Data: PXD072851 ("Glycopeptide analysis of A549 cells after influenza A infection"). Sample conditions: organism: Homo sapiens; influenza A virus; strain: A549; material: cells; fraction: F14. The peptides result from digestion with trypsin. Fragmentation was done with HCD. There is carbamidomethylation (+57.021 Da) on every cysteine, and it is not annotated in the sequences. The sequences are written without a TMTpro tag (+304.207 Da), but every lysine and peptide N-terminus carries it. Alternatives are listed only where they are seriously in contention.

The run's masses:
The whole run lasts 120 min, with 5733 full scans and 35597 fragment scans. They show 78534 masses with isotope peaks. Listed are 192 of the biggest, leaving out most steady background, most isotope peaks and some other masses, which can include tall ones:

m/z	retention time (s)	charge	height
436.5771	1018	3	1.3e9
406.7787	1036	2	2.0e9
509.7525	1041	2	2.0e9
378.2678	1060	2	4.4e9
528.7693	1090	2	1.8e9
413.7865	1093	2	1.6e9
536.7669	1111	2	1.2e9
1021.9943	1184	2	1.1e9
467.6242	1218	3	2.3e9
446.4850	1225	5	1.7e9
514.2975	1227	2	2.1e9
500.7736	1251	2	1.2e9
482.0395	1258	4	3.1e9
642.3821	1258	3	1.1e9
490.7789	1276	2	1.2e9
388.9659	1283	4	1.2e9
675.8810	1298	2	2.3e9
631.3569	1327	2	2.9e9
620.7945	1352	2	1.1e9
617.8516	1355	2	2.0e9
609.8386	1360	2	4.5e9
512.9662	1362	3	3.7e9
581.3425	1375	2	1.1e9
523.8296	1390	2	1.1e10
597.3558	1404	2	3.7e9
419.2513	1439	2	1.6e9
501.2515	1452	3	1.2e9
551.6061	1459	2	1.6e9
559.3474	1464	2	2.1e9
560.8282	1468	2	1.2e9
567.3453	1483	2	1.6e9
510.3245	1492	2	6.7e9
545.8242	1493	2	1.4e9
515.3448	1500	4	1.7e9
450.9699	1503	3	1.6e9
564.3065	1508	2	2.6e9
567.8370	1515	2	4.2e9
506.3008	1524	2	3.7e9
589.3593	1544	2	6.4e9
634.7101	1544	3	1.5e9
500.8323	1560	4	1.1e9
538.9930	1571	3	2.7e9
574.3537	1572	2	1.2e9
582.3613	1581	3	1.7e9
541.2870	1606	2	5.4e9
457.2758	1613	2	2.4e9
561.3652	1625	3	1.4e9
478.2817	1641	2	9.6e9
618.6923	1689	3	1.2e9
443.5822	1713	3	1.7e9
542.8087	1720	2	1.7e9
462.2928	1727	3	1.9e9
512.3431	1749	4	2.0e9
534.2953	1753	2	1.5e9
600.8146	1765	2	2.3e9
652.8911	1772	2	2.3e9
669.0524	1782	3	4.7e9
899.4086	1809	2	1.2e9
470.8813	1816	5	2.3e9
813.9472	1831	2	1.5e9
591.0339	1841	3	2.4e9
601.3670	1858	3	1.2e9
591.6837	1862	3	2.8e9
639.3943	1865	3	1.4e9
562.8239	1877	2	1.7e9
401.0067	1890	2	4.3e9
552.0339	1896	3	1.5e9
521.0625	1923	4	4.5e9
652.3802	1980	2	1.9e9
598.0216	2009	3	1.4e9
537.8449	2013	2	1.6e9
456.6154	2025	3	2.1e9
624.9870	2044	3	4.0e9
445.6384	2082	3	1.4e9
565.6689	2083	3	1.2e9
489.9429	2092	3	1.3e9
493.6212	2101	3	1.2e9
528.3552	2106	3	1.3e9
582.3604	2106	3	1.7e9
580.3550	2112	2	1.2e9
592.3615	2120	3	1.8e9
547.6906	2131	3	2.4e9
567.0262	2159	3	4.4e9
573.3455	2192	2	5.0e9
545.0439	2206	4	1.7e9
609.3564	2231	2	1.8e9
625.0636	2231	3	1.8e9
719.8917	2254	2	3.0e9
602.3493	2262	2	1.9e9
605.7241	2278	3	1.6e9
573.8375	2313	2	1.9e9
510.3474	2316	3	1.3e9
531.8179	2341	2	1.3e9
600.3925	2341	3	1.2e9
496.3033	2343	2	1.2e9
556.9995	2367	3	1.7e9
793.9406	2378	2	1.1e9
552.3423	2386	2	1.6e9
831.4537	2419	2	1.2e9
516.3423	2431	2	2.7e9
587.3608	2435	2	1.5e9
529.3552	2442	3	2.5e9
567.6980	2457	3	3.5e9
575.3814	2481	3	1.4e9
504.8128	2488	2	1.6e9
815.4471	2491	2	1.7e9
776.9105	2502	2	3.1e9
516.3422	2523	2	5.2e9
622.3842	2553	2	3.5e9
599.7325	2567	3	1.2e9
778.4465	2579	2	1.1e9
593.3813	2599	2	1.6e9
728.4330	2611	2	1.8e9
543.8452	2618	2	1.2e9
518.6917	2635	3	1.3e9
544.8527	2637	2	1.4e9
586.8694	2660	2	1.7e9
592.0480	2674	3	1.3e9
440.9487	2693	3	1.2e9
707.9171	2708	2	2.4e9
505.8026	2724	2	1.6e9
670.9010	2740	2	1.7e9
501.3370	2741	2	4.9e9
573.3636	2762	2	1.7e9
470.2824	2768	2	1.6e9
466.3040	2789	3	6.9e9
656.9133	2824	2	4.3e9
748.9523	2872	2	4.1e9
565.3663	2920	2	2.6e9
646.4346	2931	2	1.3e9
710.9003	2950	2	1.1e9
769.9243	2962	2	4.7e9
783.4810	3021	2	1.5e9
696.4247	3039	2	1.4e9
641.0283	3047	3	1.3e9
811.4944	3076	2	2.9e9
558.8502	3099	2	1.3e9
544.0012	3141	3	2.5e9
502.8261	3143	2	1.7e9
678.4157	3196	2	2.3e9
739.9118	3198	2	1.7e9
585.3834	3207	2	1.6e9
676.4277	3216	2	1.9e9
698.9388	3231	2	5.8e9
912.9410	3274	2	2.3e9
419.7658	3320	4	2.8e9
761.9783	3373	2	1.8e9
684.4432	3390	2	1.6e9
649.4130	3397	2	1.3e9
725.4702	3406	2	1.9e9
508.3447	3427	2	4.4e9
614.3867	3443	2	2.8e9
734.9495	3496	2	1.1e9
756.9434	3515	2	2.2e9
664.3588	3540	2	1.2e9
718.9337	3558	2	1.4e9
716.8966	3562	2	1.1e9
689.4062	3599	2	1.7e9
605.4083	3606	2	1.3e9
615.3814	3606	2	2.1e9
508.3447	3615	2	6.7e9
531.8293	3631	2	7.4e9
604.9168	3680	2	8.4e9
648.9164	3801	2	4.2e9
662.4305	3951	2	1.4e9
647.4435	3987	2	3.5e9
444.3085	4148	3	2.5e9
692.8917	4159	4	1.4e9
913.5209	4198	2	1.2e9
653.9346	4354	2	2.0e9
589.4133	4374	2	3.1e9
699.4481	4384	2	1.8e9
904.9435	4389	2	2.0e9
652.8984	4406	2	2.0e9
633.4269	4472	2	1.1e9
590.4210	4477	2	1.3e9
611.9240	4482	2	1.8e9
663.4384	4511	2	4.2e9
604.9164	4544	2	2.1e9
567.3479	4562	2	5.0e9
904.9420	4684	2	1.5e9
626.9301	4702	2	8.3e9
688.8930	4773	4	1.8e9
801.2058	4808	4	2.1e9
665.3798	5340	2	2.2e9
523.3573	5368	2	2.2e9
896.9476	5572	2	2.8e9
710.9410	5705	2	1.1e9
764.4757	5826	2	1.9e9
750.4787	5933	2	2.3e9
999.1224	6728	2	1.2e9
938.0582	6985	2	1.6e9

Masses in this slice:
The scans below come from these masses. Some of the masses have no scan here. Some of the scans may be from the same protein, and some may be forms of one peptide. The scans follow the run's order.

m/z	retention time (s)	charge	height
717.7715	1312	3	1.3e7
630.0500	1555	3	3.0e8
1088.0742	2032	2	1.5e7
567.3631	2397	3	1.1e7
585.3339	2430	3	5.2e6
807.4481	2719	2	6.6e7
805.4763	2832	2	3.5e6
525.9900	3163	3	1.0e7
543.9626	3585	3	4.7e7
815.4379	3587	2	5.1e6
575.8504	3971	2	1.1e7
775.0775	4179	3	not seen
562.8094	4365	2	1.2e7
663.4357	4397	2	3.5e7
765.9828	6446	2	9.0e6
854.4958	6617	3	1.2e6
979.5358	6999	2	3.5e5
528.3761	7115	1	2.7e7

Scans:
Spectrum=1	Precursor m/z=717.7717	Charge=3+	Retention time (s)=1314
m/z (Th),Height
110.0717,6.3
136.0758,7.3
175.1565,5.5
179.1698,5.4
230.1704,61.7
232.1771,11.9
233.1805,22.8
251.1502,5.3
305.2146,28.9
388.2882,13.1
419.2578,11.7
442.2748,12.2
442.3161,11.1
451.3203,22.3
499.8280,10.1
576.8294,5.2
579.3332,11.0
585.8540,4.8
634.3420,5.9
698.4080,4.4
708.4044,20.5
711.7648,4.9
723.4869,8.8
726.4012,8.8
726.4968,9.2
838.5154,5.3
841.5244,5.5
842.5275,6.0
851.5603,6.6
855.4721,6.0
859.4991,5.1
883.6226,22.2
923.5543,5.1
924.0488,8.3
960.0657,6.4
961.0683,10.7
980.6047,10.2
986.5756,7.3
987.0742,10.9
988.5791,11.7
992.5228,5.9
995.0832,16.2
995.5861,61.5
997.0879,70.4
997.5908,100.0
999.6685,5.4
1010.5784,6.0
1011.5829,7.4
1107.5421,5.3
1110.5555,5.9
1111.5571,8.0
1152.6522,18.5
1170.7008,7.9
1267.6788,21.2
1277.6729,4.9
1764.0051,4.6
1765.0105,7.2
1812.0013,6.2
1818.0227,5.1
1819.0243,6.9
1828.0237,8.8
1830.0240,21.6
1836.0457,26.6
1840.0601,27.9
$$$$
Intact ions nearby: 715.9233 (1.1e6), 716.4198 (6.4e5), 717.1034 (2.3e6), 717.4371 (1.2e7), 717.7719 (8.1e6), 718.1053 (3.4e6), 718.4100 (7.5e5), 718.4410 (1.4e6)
Putative peptide: NKEGDDKK isolated at M+1 (prob. 0.99)
Fragment ions: 305.2146 intact tag, 419.2578 b1, 442.3161 y2^2, 451.3203 y1, 499.8280 y3^2, 576.8294 b5^2, 585.8540 y5^2, 634.3420 b6^2, 711.7648 precursor-NH3^3, 851.5603 b2, 883.6226 y2, 980.6047 b3, 1152.6522 b5, 1170.7008 y5, 1267.6788 b6

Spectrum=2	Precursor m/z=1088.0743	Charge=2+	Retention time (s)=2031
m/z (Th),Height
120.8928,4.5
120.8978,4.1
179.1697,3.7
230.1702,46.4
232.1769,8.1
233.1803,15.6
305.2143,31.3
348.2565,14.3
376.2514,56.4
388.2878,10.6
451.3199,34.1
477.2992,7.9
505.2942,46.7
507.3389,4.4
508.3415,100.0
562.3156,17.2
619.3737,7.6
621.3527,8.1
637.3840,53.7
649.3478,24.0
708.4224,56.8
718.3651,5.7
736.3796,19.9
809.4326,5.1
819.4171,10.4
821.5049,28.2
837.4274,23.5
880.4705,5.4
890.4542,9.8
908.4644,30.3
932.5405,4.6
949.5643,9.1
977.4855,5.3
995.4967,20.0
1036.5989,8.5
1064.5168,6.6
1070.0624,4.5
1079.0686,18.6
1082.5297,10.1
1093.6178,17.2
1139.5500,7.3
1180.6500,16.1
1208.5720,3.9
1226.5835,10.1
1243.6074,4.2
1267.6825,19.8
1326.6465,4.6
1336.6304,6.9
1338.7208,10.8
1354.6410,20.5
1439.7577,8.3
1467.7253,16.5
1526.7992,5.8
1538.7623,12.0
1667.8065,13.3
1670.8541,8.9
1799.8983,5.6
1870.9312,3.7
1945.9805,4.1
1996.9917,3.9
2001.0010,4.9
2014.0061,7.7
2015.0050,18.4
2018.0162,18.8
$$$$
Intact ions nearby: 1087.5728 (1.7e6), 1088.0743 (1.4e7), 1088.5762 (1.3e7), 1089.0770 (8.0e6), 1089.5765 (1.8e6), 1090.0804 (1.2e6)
Putative peptide: AEGSSTASSGSQLAEGK (prob. 0.99)
Fragment ions: 305.2143 intact tag, 348.2565 a1, 376.2514 b1, 451.3199 y1, 477.2992 a2, 505.2942 b2, 508.3415 y2, 562.3156 b3, 619.3737 y3-H2O, 621.3527 a4, 637.3840 y3, 649.3478 b4, 708.4224 y4, 718.3651 b5-H2O, 736.3796 b5, 809.4326 a6, 819.4171 b6-H2O, 821.5049 y5, 837.4274 b6, 880.4705 a7, 890.4542 b7-H2O, 908.4644 b7, 932.5405 y6-NH3, 949.5643 y6, 977.4855 b8-H2O, 995.4967 b8, 1036.5989 y7, 1064.5168 b9-H2O, 1079.0686 precursor-H2O^2, 1082.5297 b9, 1093.6178 y8, 1139.5500 b10, 1180.6500 y9, 1208.5720 b11-H2O, 1226.5835 b11, 1267.6825 y10, 1326.6465 a12, 1336.6304 b12-H2O, 1338.7208 y11, 1354.6410 b12, 1439.7577 y12, 1467.7253 b13, 1526.7992 y13, 1538.7623 b14, 1667.8065 b15, 1670.8541 y15, 1799.8983 y16

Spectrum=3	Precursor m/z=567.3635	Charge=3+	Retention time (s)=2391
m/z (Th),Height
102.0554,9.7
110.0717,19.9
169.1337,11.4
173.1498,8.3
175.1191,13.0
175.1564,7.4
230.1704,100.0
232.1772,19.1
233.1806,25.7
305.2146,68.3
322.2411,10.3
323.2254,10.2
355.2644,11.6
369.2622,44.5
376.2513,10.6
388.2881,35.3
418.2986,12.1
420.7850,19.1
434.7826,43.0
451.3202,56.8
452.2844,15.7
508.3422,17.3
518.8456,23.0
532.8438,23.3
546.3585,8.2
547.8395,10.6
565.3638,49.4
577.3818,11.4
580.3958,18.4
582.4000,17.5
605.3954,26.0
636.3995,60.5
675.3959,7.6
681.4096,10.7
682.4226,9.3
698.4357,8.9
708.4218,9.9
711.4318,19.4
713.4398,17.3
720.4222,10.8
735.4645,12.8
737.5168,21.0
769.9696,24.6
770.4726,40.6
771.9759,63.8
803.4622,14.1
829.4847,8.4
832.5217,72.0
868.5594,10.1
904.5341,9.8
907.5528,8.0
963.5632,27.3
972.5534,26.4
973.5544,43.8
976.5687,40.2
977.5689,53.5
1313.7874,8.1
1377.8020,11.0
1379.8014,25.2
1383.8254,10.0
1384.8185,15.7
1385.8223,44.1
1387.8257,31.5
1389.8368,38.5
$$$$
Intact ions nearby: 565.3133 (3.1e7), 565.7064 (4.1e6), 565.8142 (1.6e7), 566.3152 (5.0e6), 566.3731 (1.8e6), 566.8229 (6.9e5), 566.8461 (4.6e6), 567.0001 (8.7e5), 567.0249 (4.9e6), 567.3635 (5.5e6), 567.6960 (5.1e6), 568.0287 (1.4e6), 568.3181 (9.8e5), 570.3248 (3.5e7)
Putative peptide: KMPVAGGK (prob. 0.99)
Fragment ions: 305.2146 intact tag, 369.2622 b1^2, 434.7826 b2^2, 451.3202 y1, 508.3422 y2, 532.8438 b4^2, 565.3638 y3, 636.3995 y4, 735.4645 y5, 737.5168 b1, 832.5217 y6, 868.5594 b2, 963.5632 y7

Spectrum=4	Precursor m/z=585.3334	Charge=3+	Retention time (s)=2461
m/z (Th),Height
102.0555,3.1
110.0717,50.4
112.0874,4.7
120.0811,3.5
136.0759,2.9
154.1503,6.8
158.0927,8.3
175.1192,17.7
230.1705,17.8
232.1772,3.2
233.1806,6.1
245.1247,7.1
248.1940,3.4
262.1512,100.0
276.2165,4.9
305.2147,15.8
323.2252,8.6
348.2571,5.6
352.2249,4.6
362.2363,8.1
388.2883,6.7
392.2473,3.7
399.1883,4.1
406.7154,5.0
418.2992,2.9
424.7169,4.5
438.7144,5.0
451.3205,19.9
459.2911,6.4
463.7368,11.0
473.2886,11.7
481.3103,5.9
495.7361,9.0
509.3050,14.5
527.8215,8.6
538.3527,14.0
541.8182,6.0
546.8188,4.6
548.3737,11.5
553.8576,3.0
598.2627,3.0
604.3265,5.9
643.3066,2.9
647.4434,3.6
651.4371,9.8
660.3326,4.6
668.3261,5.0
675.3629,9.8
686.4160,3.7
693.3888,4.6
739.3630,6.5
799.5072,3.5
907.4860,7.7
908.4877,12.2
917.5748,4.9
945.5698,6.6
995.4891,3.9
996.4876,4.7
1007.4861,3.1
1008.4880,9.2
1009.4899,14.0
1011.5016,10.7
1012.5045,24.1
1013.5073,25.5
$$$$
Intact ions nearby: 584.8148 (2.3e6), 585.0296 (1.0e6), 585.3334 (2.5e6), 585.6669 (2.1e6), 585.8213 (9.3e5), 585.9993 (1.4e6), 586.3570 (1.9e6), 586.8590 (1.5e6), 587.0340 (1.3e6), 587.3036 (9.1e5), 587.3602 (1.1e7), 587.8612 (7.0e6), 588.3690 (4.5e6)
Putative peptide: SM[+15.9949]EAHNILSK (prob. 0.99)
Fragment ions: 102.0555 imm. E, 110.0717 imm. H, 305.2147 intact tag, 392.2473 b1, 438.7144 b5^2, 451.3205 y1, 495.7361 b6^2, 538.3527 y2, 604.3265 b3-CH4SO, 651.4371 y3, 668.3261 b3, 675.3629 b4-CH4SO, 739.3630 b4

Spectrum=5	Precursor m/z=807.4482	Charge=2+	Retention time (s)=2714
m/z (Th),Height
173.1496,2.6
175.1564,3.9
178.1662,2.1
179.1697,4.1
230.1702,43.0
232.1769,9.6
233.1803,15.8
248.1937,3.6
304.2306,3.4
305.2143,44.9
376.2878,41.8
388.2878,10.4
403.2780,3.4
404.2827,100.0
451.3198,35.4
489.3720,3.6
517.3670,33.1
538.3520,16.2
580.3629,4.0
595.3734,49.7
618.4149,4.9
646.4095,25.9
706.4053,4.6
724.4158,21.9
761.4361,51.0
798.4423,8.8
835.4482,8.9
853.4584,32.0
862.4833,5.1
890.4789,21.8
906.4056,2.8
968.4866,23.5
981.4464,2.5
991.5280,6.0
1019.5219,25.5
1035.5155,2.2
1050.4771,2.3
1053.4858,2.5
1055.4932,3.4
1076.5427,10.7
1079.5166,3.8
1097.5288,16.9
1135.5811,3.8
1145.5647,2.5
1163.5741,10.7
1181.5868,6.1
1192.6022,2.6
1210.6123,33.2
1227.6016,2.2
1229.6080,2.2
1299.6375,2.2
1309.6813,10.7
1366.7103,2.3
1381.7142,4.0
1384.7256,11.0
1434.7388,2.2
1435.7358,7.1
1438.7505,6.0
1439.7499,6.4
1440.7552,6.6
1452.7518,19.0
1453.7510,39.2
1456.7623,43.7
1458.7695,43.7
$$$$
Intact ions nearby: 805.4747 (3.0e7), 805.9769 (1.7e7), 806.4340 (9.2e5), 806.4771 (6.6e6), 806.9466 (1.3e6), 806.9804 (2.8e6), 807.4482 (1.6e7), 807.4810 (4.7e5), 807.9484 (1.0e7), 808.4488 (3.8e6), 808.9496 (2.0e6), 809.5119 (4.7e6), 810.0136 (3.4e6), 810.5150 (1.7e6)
Putative peptide: VLEDEEGSK (prob. 0.99)
Fragment ions: 305.2143 intact tag, 376.2878 a1, 404.2827 b1, 451.3198 y1, 489.3720 a2, 517.3670 b2, 538.3520 y2, 595.3734 y3, 618.4149 a3, 646.4095 b3, 706.4053 y4-H2O, 724.4158 y4, 761.4361 b4, 798.4423 precursor-H2O^2, 835.4482 y5-H2O, 853.4584 y5, 862.4833 a5, 890.4789 b5, 968.4866 y6, 991.5280 a6, 1019.5219 b6, 1076.5427 b7, 1079.5166 y7-H2O, 1097.5288 y7, 1135.5811 a8, 1145.5647 b8-H2O, 1163.5741 b8, 1192.6022 y8-H2O, 1210.6123 y8

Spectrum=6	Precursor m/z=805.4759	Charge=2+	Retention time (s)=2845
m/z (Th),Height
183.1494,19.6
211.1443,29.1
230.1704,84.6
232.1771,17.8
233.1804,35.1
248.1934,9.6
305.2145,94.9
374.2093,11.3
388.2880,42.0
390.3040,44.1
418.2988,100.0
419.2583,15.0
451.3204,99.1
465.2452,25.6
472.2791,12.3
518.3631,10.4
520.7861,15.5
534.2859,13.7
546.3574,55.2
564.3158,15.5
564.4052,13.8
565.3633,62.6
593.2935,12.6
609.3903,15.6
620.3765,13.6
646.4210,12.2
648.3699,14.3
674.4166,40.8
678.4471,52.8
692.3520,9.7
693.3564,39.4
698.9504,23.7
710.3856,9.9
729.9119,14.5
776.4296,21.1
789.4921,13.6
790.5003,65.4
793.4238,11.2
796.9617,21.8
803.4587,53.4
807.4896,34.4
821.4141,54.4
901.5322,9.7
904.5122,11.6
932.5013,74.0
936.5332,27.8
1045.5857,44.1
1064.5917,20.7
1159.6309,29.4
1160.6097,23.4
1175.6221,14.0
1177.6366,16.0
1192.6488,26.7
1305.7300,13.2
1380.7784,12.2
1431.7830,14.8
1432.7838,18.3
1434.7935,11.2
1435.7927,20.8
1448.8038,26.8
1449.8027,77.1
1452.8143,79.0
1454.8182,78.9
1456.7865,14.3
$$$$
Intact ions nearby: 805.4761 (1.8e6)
Putative peptide: LQQEELNK (prob. 0.99)
Fragment ions: 305.2145 intact tag, 390.3040 a1, 418.2988 b1, 451.3204 y1, 518.3631 a2, 546.3574 b2, 565.3633 y2, 646.4210 a3, 674.4166 b3, 678.4471 y3, 796.9617 precursor-NH3^2, 803.4587 b4, 807.4896 y4, 904.5122 a5, 932.5013 b5, 936.5332 y5, 1045.5857 b6, 1064.5917 y6, 1159.6309 b7, 1175.6221 y7-NH3, 1192.6488 y7

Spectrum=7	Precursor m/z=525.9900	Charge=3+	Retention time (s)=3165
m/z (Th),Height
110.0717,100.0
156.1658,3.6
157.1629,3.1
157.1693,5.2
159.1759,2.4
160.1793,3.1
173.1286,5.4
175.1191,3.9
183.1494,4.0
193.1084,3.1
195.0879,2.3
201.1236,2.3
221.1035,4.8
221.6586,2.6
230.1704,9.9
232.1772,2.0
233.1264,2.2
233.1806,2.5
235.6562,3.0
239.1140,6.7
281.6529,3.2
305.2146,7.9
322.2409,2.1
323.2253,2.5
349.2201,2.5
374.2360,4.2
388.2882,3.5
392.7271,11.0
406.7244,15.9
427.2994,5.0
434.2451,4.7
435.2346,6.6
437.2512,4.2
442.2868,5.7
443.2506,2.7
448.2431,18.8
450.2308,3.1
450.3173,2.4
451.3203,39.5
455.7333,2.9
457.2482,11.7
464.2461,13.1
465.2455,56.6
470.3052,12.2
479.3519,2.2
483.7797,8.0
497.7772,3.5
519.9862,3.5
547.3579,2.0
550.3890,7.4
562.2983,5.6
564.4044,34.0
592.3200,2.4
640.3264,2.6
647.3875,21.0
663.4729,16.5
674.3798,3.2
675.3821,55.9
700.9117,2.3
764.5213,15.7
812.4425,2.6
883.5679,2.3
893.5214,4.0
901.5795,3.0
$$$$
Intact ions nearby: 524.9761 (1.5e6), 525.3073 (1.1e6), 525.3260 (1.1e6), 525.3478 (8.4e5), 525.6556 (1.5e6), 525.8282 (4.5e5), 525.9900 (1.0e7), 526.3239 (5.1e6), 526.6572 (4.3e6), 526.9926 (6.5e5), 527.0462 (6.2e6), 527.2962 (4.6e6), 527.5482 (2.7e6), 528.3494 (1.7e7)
Putative peptide: CPLHTVLK (prob. 0.99)
Fragment ions: 110.0717 imm. H, 173.1286 internal TV-CO, 201.1236 internal TV, 221.1035 internal HT-H2O, 239.1140 internal HT, 305.2146 intact tag, 406.7244 b4^2, 437.2512 a1, 442.2868 y5-H2O^2, 448.2431 b5-H2O^2, 451.3203 y1, 457.2482 b5^2, 465.2455 b1, 497.7772 b6-H2O^2, 519.9862 precursor-H2O^3, 547.3579 y7-H2O^2, 562.2983 b2, 564.4044 y2, 647.3875 a3, 663.4729 y3, 675.3821 b3, 764.5213 y4, 812.4425 b4, 883.5679 y5-H2O, 901.5795 y5

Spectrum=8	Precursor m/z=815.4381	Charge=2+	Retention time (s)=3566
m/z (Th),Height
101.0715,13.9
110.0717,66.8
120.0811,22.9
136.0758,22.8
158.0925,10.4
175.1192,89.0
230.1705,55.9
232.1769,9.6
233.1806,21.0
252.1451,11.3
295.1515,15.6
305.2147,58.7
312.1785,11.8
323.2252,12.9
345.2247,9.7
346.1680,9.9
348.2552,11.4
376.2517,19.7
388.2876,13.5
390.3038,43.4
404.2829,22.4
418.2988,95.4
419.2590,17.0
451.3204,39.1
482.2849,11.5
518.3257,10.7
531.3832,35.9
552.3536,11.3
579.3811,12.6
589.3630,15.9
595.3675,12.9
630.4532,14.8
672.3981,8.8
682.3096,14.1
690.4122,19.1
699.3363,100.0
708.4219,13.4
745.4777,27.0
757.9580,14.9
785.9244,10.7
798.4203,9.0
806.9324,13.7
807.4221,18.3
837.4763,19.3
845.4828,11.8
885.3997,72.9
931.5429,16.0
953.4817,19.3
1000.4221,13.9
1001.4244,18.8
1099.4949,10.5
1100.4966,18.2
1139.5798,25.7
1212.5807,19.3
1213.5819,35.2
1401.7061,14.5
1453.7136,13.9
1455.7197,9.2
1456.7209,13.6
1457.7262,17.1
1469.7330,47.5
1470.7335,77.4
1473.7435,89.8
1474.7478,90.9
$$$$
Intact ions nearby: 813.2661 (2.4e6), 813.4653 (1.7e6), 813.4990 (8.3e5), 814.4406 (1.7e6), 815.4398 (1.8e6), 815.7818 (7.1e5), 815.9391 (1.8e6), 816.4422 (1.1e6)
Putative peptide: LLVDADNCLHR (prob. 0.99)
Fragment ions: 110.0717 imm. H, 158.0925 y1-NH3, 175.1192 y1, 295.1515 y2-NH3, 305.2147 intact tag, 312.1785 y2, 390.3038 a1, 418.2988 b1, 531.3832 b2, 630.4532 b3, 682.3096 y5-NH3, 699.3363 y5, 745.4777 b4, 806.9324 precursor-NH3^2, 885.3997 y7, 931.5429 b6, 1000.4221 y8, 1099.4949 y9, 1212.5807 y10

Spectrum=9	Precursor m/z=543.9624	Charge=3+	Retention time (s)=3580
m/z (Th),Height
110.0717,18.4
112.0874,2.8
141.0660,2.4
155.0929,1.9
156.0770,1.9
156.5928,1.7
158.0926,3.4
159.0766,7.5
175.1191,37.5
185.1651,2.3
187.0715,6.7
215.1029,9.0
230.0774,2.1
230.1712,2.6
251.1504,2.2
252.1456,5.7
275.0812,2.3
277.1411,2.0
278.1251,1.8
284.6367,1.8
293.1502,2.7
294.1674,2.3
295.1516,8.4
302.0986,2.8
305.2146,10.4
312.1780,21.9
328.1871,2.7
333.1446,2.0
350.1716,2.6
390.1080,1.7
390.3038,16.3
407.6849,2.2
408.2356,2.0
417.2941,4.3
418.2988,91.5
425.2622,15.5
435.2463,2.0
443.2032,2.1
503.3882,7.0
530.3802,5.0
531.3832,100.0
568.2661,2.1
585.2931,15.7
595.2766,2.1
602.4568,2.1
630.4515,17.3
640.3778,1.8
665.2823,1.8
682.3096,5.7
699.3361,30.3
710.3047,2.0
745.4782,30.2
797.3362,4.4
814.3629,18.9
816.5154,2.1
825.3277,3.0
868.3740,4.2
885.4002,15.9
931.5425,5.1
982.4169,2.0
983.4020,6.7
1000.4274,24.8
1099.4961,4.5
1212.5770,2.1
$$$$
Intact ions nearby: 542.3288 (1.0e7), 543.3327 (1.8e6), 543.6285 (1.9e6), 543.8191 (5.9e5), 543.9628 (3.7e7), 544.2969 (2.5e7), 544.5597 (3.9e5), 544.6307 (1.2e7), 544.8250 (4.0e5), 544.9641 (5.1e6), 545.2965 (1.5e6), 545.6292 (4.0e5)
Same neutral mass as scan 8, in a different charge state and at about the same time. Shared peaks include that scan's b6, y1, y2, y5, y7, y8, y9 and y10.
Putative peptide: LLVDADNCLHR (prob. 0.99)
Fragment ions: 110.0717 imm. H, 112.0874 imm. R-NH3, 156.5928 y2^2, 158.0926 y1-NH3, 159.0766 internal DA-CO, 175.1191 y1, 187.0715 internal DA, 215.1029 internal VD, 230.0774 internal DN, 251.1504 internal LH, 275.0812 internal NC, 284.6367 y4-NH3^2, 293.1502 y4^2, 294.1674 y2-H2O, 295.1516 y2-NH3, 302.0986 internal DAD, 305.2146 intact tag, 312.1780 y2, 328.1871 internal LVD, 350.1716 y5^2, 390.1080 internal DNC, 390.3038 a1, 407.6849 y6^2, 408.2356 y3-NH3, 418.2988 b1, 425.2622 y3, 443.2032 y7^2, 503.3882 a2, 531.3832 b2, 568.2661 y4-NH3, 585.2931 y4, 602.4568 a3, 630.4515 b3, 682.3096 y5-NH3, 699.3361 y5, 745.4782 b4, 797.3362 y6-NH3, 814.3629 y6, 816.5154 b5, 868.3740 y7-NH3, 885.4002 y7, 931.5425 b6, 982.4169 y8-H2O, 983.4020 y8-NH3, 1000.4274 y8, 1099.4961 y9, 1212.5770 y10

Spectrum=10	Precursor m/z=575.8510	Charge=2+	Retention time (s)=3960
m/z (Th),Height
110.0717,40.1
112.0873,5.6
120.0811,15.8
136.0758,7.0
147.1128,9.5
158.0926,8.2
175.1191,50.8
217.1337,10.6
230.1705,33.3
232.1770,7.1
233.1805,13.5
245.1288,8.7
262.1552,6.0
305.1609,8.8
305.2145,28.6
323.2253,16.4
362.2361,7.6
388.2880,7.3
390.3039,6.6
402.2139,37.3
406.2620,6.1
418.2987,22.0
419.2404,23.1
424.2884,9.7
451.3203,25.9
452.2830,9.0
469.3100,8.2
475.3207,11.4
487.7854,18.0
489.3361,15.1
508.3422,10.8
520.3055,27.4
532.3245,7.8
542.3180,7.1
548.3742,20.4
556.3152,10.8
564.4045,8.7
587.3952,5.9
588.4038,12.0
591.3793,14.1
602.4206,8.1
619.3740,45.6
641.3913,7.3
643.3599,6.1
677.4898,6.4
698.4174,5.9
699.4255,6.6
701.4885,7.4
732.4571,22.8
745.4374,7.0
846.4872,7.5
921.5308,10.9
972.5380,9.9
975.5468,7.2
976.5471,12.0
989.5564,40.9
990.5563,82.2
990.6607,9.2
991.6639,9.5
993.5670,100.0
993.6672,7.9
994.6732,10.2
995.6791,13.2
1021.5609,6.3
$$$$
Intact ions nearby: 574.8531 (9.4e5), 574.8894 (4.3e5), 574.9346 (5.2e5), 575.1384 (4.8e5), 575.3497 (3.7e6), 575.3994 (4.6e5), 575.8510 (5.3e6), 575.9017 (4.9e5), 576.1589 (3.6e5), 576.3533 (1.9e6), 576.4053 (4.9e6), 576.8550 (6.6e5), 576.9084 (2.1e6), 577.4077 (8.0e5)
Putative peptide: TNVLPFR (prob. 0.95)
Fragment ions: 112.0873 imm. R-NH3, 120.0811 imm. F, 158.0926 y1-NH3, 175.1191 y1, 305.1609 y2-NH3, 305.2145 intact tag, 402.2139 y3-NH3, 406.2620 b1, 419.2404 y3, 520.3055 b2, 532.3245 y4, 591.3793 a3, 619.3740 b3, 732.4571 b4, 745.4374 y6

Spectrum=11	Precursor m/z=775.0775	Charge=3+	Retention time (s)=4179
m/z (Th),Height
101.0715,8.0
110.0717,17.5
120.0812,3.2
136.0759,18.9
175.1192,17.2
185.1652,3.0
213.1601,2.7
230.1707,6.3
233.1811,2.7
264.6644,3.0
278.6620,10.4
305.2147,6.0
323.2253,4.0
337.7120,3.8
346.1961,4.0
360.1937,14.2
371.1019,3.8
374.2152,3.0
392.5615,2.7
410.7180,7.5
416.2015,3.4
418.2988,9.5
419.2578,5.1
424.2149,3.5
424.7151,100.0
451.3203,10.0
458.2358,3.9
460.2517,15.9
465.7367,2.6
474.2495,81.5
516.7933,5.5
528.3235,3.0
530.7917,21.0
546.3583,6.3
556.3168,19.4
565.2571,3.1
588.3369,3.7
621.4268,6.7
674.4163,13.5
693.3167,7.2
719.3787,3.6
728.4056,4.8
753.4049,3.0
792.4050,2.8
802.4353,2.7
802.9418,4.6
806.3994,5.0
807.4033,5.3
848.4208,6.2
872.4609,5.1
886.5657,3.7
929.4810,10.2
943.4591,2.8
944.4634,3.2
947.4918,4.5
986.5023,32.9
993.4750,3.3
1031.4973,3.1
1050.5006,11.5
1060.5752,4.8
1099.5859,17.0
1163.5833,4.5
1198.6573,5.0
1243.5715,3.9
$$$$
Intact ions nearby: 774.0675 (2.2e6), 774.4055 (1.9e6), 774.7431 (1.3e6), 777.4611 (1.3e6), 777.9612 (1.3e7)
Putative peptide: NHYEVLVLGGGSGGITM[+15.9949]AAR isolated at M+1 (prob. 0.99)
Fragment ions: 110.0717 imm. H, 136.0759 imm. Y, 175.1192 y1, 185.1652 internal VL-CO, 213.1601 internal VL, 278.6620 b2^2, 305.2147 intact tag, 360.1937 b3^2, 416.2015 b4-NH3^2, 419.2578 b1, 424.7151 b4^2, 465.7367 b5-NH3^2, 474.2495 b5^2, 528.3235 a2, 530.7917 b6^2, 556.3168 b2, 719.3787 b3, 728.4056 y8-CH4SO, 792.4050 y8, 802.4353 y17^2, 802.9418 y17^2 isotope, 848.4208 b4, 872.4609 y10-CH4SO, 929.4810 b5-H2O, 947.4918 b5, 986.5023 y12-CH4SO, 993.4750 y11, 1050.5006 y12, 1060.5752 b6, 1099.5859 y13-CH4SO, 1163.5833 y13, 1198.6573 y14-CH4SO

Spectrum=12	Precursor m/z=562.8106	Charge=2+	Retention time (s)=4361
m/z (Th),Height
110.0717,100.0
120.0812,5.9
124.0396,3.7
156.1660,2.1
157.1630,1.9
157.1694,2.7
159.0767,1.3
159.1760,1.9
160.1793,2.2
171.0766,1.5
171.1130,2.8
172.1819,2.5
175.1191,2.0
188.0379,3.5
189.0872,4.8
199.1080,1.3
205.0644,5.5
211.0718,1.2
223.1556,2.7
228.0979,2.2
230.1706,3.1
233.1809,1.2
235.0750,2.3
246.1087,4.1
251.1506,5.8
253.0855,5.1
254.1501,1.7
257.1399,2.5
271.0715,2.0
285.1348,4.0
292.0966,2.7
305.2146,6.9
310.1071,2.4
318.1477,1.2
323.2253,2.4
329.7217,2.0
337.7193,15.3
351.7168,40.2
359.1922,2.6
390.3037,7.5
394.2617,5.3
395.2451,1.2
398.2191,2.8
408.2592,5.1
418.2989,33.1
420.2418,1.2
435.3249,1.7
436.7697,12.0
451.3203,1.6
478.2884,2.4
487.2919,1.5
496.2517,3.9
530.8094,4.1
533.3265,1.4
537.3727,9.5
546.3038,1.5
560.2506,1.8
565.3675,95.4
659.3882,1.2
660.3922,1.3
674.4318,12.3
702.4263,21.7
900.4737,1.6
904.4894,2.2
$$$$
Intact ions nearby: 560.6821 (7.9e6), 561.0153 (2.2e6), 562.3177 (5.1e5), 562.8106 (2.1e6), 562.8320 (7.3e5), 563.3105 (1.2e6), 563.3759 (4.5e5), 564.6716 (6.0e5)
Putative peptide: LFHLGM[+15.9949]S (prob. 0.99)
Fragment ions: 110.0717 imm. H, 120.0812 imm. F, 171.1130 internal LG, 189.0872 y2-CH4SO, 205.0644 internal GM[+15.9949], 223.1556 internal HL-CO, 235.0750 y2-H2O, 246.1087 y3-CH4SO, 251.1506 internal HL, 253.0855 y2, 257.1399 internal FH-CO, 285.1348 internal FH, 292.0966 y3-H2O, 305.2146 intact tag, 310.1071 y3, 318.1477 internal LGM[+15.9949], 359.1922 y4-CH4SO, 390.3037 a1, 398.2191 internal FHL, 408.2592 b4^2, 418.2989 b1, 436.7697 b5^2, 496.2517 y5-CH4SO, 530.8094 precursor-CH4SO^2, 537.3727 a2, 560.2506 y5, 565.3675 b2, 674.4318 a3, 702.4263 b3

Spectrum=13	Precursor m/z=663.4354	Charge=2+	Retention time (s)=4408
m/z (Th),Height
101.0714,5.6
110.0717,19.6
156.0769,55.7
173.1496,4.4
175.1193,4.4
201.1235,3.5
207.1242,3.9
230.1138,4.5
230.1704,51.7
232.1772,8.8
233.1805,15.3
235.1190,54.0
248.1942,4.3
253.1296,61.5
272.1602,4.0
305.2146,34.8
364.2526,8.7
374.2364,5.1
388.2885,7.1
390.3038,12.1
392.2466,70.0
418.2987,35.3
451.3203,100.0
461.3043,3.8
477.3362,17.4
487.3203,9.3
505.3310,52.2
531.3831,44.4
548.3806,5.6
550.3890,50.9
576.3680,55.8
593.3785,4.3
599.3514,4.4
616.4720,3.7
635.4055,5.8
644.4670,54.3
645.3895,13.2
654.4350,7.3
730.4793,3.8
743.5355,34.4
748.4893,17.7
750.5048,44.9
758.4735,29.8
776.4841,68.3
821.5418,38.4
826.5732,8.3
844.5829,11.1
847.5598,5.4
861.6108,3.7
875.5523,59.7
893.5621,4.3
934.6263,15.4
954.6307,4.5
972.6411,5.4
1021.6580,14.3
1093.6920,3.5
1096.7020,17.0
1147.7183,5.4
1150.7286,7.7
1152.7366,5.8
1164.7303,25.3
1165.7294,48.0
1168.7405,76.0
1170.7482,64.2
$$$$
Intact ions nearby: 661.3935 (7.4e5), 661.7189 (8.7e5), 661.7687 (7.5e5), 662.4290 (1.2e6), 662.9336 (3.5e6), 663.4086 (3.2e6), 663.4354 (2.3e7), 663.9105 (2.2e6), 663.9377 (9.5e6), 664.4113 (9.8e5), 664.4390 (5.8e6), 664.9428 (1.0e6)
Putative peptide: SIASLVK (prob. 0.80)
Fragment ions: 201.1235 internal SL, 272.1602 internal IAS, 305.2146 intact tag, 364.2526 a1, 392.2466 b1, 451.3203 y1, 477.3362 a2, 487.3203 b2-H2O, 505.3310 b2, 550.3890 y2, 576.3680 b3, 645.3895 b4-H2O, 654.4350 precursor-H2O^2, 748.4893 a5, 750.5048 y4, 758.4735 b5-H2O, 776.4841 b5, 821.5418 y5, 847.5598 a6, 875.5523 b6, 934.6263 y6

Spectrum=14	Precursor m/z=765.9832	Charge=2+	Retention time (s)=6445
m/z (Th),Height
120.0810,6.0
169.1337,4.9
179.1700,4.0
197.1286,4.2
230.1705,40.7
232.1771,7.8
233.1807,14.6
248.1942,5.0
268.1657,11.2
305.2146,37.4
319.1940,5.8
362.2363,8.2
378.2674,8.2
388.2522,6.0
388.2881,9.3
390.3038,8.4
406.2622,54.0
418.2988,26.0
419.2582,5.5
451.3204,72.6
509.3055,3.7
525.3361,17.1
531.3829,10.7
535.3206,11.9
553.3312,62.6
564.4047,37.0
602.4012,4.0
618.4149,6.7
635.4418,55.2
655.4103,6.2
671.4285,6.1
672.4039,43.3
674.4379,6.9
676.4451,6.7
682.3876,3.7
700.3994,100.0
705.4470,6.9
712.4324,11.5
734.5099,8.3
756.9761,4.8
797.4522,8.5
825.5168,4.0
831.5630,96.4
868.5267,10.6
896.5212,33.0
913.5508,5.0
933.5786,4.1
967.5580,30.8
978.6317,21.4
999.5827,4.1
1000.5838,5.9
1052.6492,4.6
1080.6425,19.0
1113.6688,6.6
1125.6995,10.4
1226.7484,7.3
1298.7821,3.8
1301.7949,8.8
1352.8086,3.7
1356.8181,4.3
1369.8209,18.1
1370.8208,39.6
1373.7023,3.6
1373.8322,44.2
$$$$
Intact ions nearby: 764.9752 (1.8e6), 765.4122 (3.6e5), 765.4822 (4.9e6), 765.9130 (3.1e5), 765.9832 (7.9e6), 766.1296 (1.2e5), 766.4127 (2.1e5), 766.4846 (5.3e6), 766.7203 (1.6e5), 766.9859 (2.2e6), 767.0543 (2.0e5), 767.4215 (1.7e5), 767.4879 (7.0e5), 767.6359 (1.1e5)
Putative peptide: TFFPVALK (prob. 0.99)
Fragment ions: 120.0810 imm. F, 169.1337 internal PV-CO, 197.1286 internal PV, 268.1657 internal PVA, 305.2146 intact tag, 378.2674 a1, 406.2622 b1, 451.3204 y1, 525.3361 a2, 535.3206 b2-H2O, 553.3312 b2, 564.4047 y2, 618.4149 y3-NH3, 635.4418 y3, 672.4039 a3, 682.3876 b3-H2O, 700.3994 b3, 734.5099 y4, 756.9761 precursor-H2O^2, 797.4522 b4, 831.5630 y5, 868.5267 a5, 896.5212 b5, 967.5580 b6, 978.6317 y6, 1052.6492 a7, 1080.6425 b7, 1125.6995 y7

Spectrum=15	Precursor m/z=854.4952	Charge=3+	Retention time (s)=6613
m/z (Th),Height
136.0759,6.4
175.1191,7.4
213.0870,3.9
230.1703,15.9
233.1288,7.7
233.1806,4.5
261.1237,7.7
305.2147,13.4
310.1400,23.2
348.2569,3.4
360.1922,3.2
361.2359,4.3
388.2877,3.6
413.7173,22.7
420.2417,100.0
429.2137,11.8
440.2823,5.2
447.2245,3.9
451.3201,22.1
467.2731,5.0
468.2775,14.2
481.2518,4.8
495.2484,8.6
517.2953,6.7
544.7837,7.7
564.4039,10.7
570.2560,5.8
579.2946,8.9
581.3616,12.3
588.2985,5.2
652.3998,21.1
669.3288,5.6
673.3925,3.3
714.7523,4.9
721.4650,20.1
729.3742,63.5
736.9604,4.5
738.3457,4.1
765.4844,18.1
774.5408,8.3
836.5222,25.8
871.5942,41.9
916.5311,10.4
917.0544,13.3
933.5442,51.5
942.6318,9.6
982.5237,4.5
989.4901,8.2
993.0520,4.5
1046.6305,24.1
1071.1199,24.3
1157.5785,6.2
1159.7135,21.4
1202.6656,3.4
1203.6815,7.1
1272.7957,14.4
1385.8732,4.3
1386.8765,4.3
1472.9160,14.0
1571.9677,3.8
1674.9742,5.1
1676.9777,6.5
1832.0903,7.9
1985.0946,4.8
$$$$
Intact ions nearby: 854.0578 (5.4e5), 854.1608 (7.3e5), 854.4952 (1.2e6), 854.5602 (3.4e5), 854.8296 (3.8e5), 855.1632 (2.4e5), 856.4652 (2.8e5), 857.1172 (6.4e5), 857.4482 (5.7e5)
Putative peptide: DPPDPYVSLLLLPDKNR isolated at M+1 (prob. 0.99)
Fragment ions: 136.0759 imm. Y, 175.1191 y1, 213.0870 internal PD, 233.1288 internal PY-CO, 261.1237 internal PY, 305.2147 intact tag, 310.1400 internal PPD, 360.1922 internal PYV, 361.2359 y3^2, 420.2417 b1, 447.2245 internal PYVS, 467.2731 y5^2, 517.2953 b2, 570.2560 internal PPDPY, 669.3288 internal PPDPYV, 673.3925 internal PYVSLL, 721.4650 y3, 729.3742 b4, 736.9604 y10^2, 933.5442 y5, 989.4901 b6, 1046.6305 y6, 1071.1199 y16^2, 1157.5785 b8-H2O, 1159.7135 y7, 1272.7957 y8, 1385.8732 y9, 1386.8765 y9 isotope, 1472.9160 y10, 1571.9677 y11, 1832.0903 y13

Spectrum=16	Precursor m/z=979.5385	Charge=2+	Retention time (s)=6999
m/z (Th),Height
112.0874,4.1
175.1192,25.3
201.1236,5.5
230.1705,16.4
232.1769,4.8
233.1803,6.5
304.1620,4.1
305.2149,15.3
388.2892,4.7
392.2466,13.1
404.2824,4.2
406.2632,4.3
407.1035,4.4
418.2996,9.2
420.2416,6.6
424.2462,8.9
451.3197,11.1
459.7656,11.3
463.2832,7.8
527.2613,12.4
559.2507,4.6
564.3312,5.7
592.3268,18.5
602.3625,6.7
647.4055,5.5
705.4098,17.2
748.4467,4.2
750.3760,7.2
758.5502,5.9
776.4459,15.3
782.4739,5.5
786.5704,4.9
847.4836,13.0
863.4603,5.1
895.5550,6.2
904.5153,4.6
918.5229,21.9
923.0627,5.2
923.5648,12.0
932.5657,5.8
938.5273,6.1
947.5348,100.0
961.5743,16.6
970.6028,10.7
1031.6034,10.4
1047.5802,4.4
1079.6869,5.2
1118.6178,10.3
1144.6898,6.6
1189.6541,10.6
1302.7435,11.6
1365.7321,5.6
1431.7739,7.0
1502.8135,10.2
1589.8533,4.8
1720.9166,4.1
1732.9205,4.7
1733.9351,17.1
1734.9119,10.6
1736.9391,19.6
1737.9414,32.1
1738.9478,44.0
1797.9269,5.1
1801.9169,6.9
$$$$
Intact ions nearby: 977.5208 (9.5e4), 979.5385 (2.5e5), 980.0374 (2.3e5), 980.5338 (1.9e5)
Putative peptide: SAELAAALLSIYM[+15.9949]ER (prob. 0.99)
Fragment ions: 112.0874 imm. R-NH3, 175.1192 y1, 304.1620 y2, 305.2149 intact tag, 392.2466 b1, 463.2832 b2, 564.3312 a3, 592.3268 b3, 705.4098 b4, 750.3760 y6-CH4SO, 776.4459 b5, 847.4836 b6, 863.4603 y7-CH4SO, 918.5229 b7, 947.5348 precursor-CH4SO^2, 1031.6034 b8, 1047.5802 y9-CH4SO, 1118.6178 y10-CH4SO, 1144.6898 b9, 1189.6541 y11-CH4SO, 1302.7435 y12-CH4SO, 1502.8135 y14-CH4SO

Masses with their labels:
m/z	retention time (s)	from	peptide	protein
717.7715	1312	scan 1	NKEGDDKK isolated at M+1	ZFR
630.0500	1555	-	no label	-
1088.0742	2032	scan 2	AEGSSTASSGSQLAEGK	FAM120A
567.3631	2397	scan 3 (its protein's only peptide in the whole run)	KMPVAGGK	PARP2 (rests on one peptide)
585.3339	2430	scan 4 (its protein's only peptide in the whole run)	SM[+15.9949]EAHNILSK	SSU72 (rests on one peptide)
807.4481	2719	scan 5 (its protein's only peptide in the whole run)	VLEDEEGSK	EXOSC7 (rests on one peptide)
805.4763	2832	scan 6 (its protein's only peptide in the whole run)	LQQEELNK	CIP2A (rests on one peptide)
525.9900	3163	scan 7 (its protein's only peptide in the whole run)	CPLHTVLK	PFKFB1 (or a close relative) (rests on one peptide)
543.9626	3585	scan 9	LLVDADNCLHR	FAM120A
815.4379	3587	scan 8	LLVDADNCLHR	FAM120A
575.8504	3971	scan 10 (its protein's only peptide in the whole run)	TNVLPFR	POLR2M (rests on one peptide)
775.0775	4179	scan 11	NHYEVLVLGGGSGGITM[+15.9949]AAR isolated at M+1	SQOR
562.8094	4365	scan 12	LFHLGM[+15.9949]S	SQOR
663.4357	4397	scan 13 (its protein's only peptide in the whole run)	SIASLVK (uncertain)	RCOR1, if the peptide is right (rests on one peptide)
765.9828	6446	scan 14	TFFPVALK	ZC2HC1A
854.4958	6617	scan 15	DPPDPYVSLLLLPDKNR isolated at M+1	ESYT1
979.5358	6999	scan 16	SAELAAALLSIYM[+15.9949]ER	ESYT1
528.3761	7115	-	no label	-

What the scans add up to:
- Scans 2, 8 and 9: 2 peptides of Constitutive coactivator of PPAR-gamma-like protein 1 (FAM120A, Q9NZB2). These scans cover residues 46-56 and 503-519 of its 1118 residues.
- Scans 11 and 12: 2 peptides of Sulfide:quinone oxidoreductase, mitochondrial (SQOR, Q9Y6N5). These scans cover residues 42-61 and 444-450 of its 450 residues.
- Scans 15 and 16: 2 peptides of Extended synaptotagmin-1 (ESYT1, Q9BSJ8). These scans cover residues 792-806 and 1004-1020 of its 1104 residues.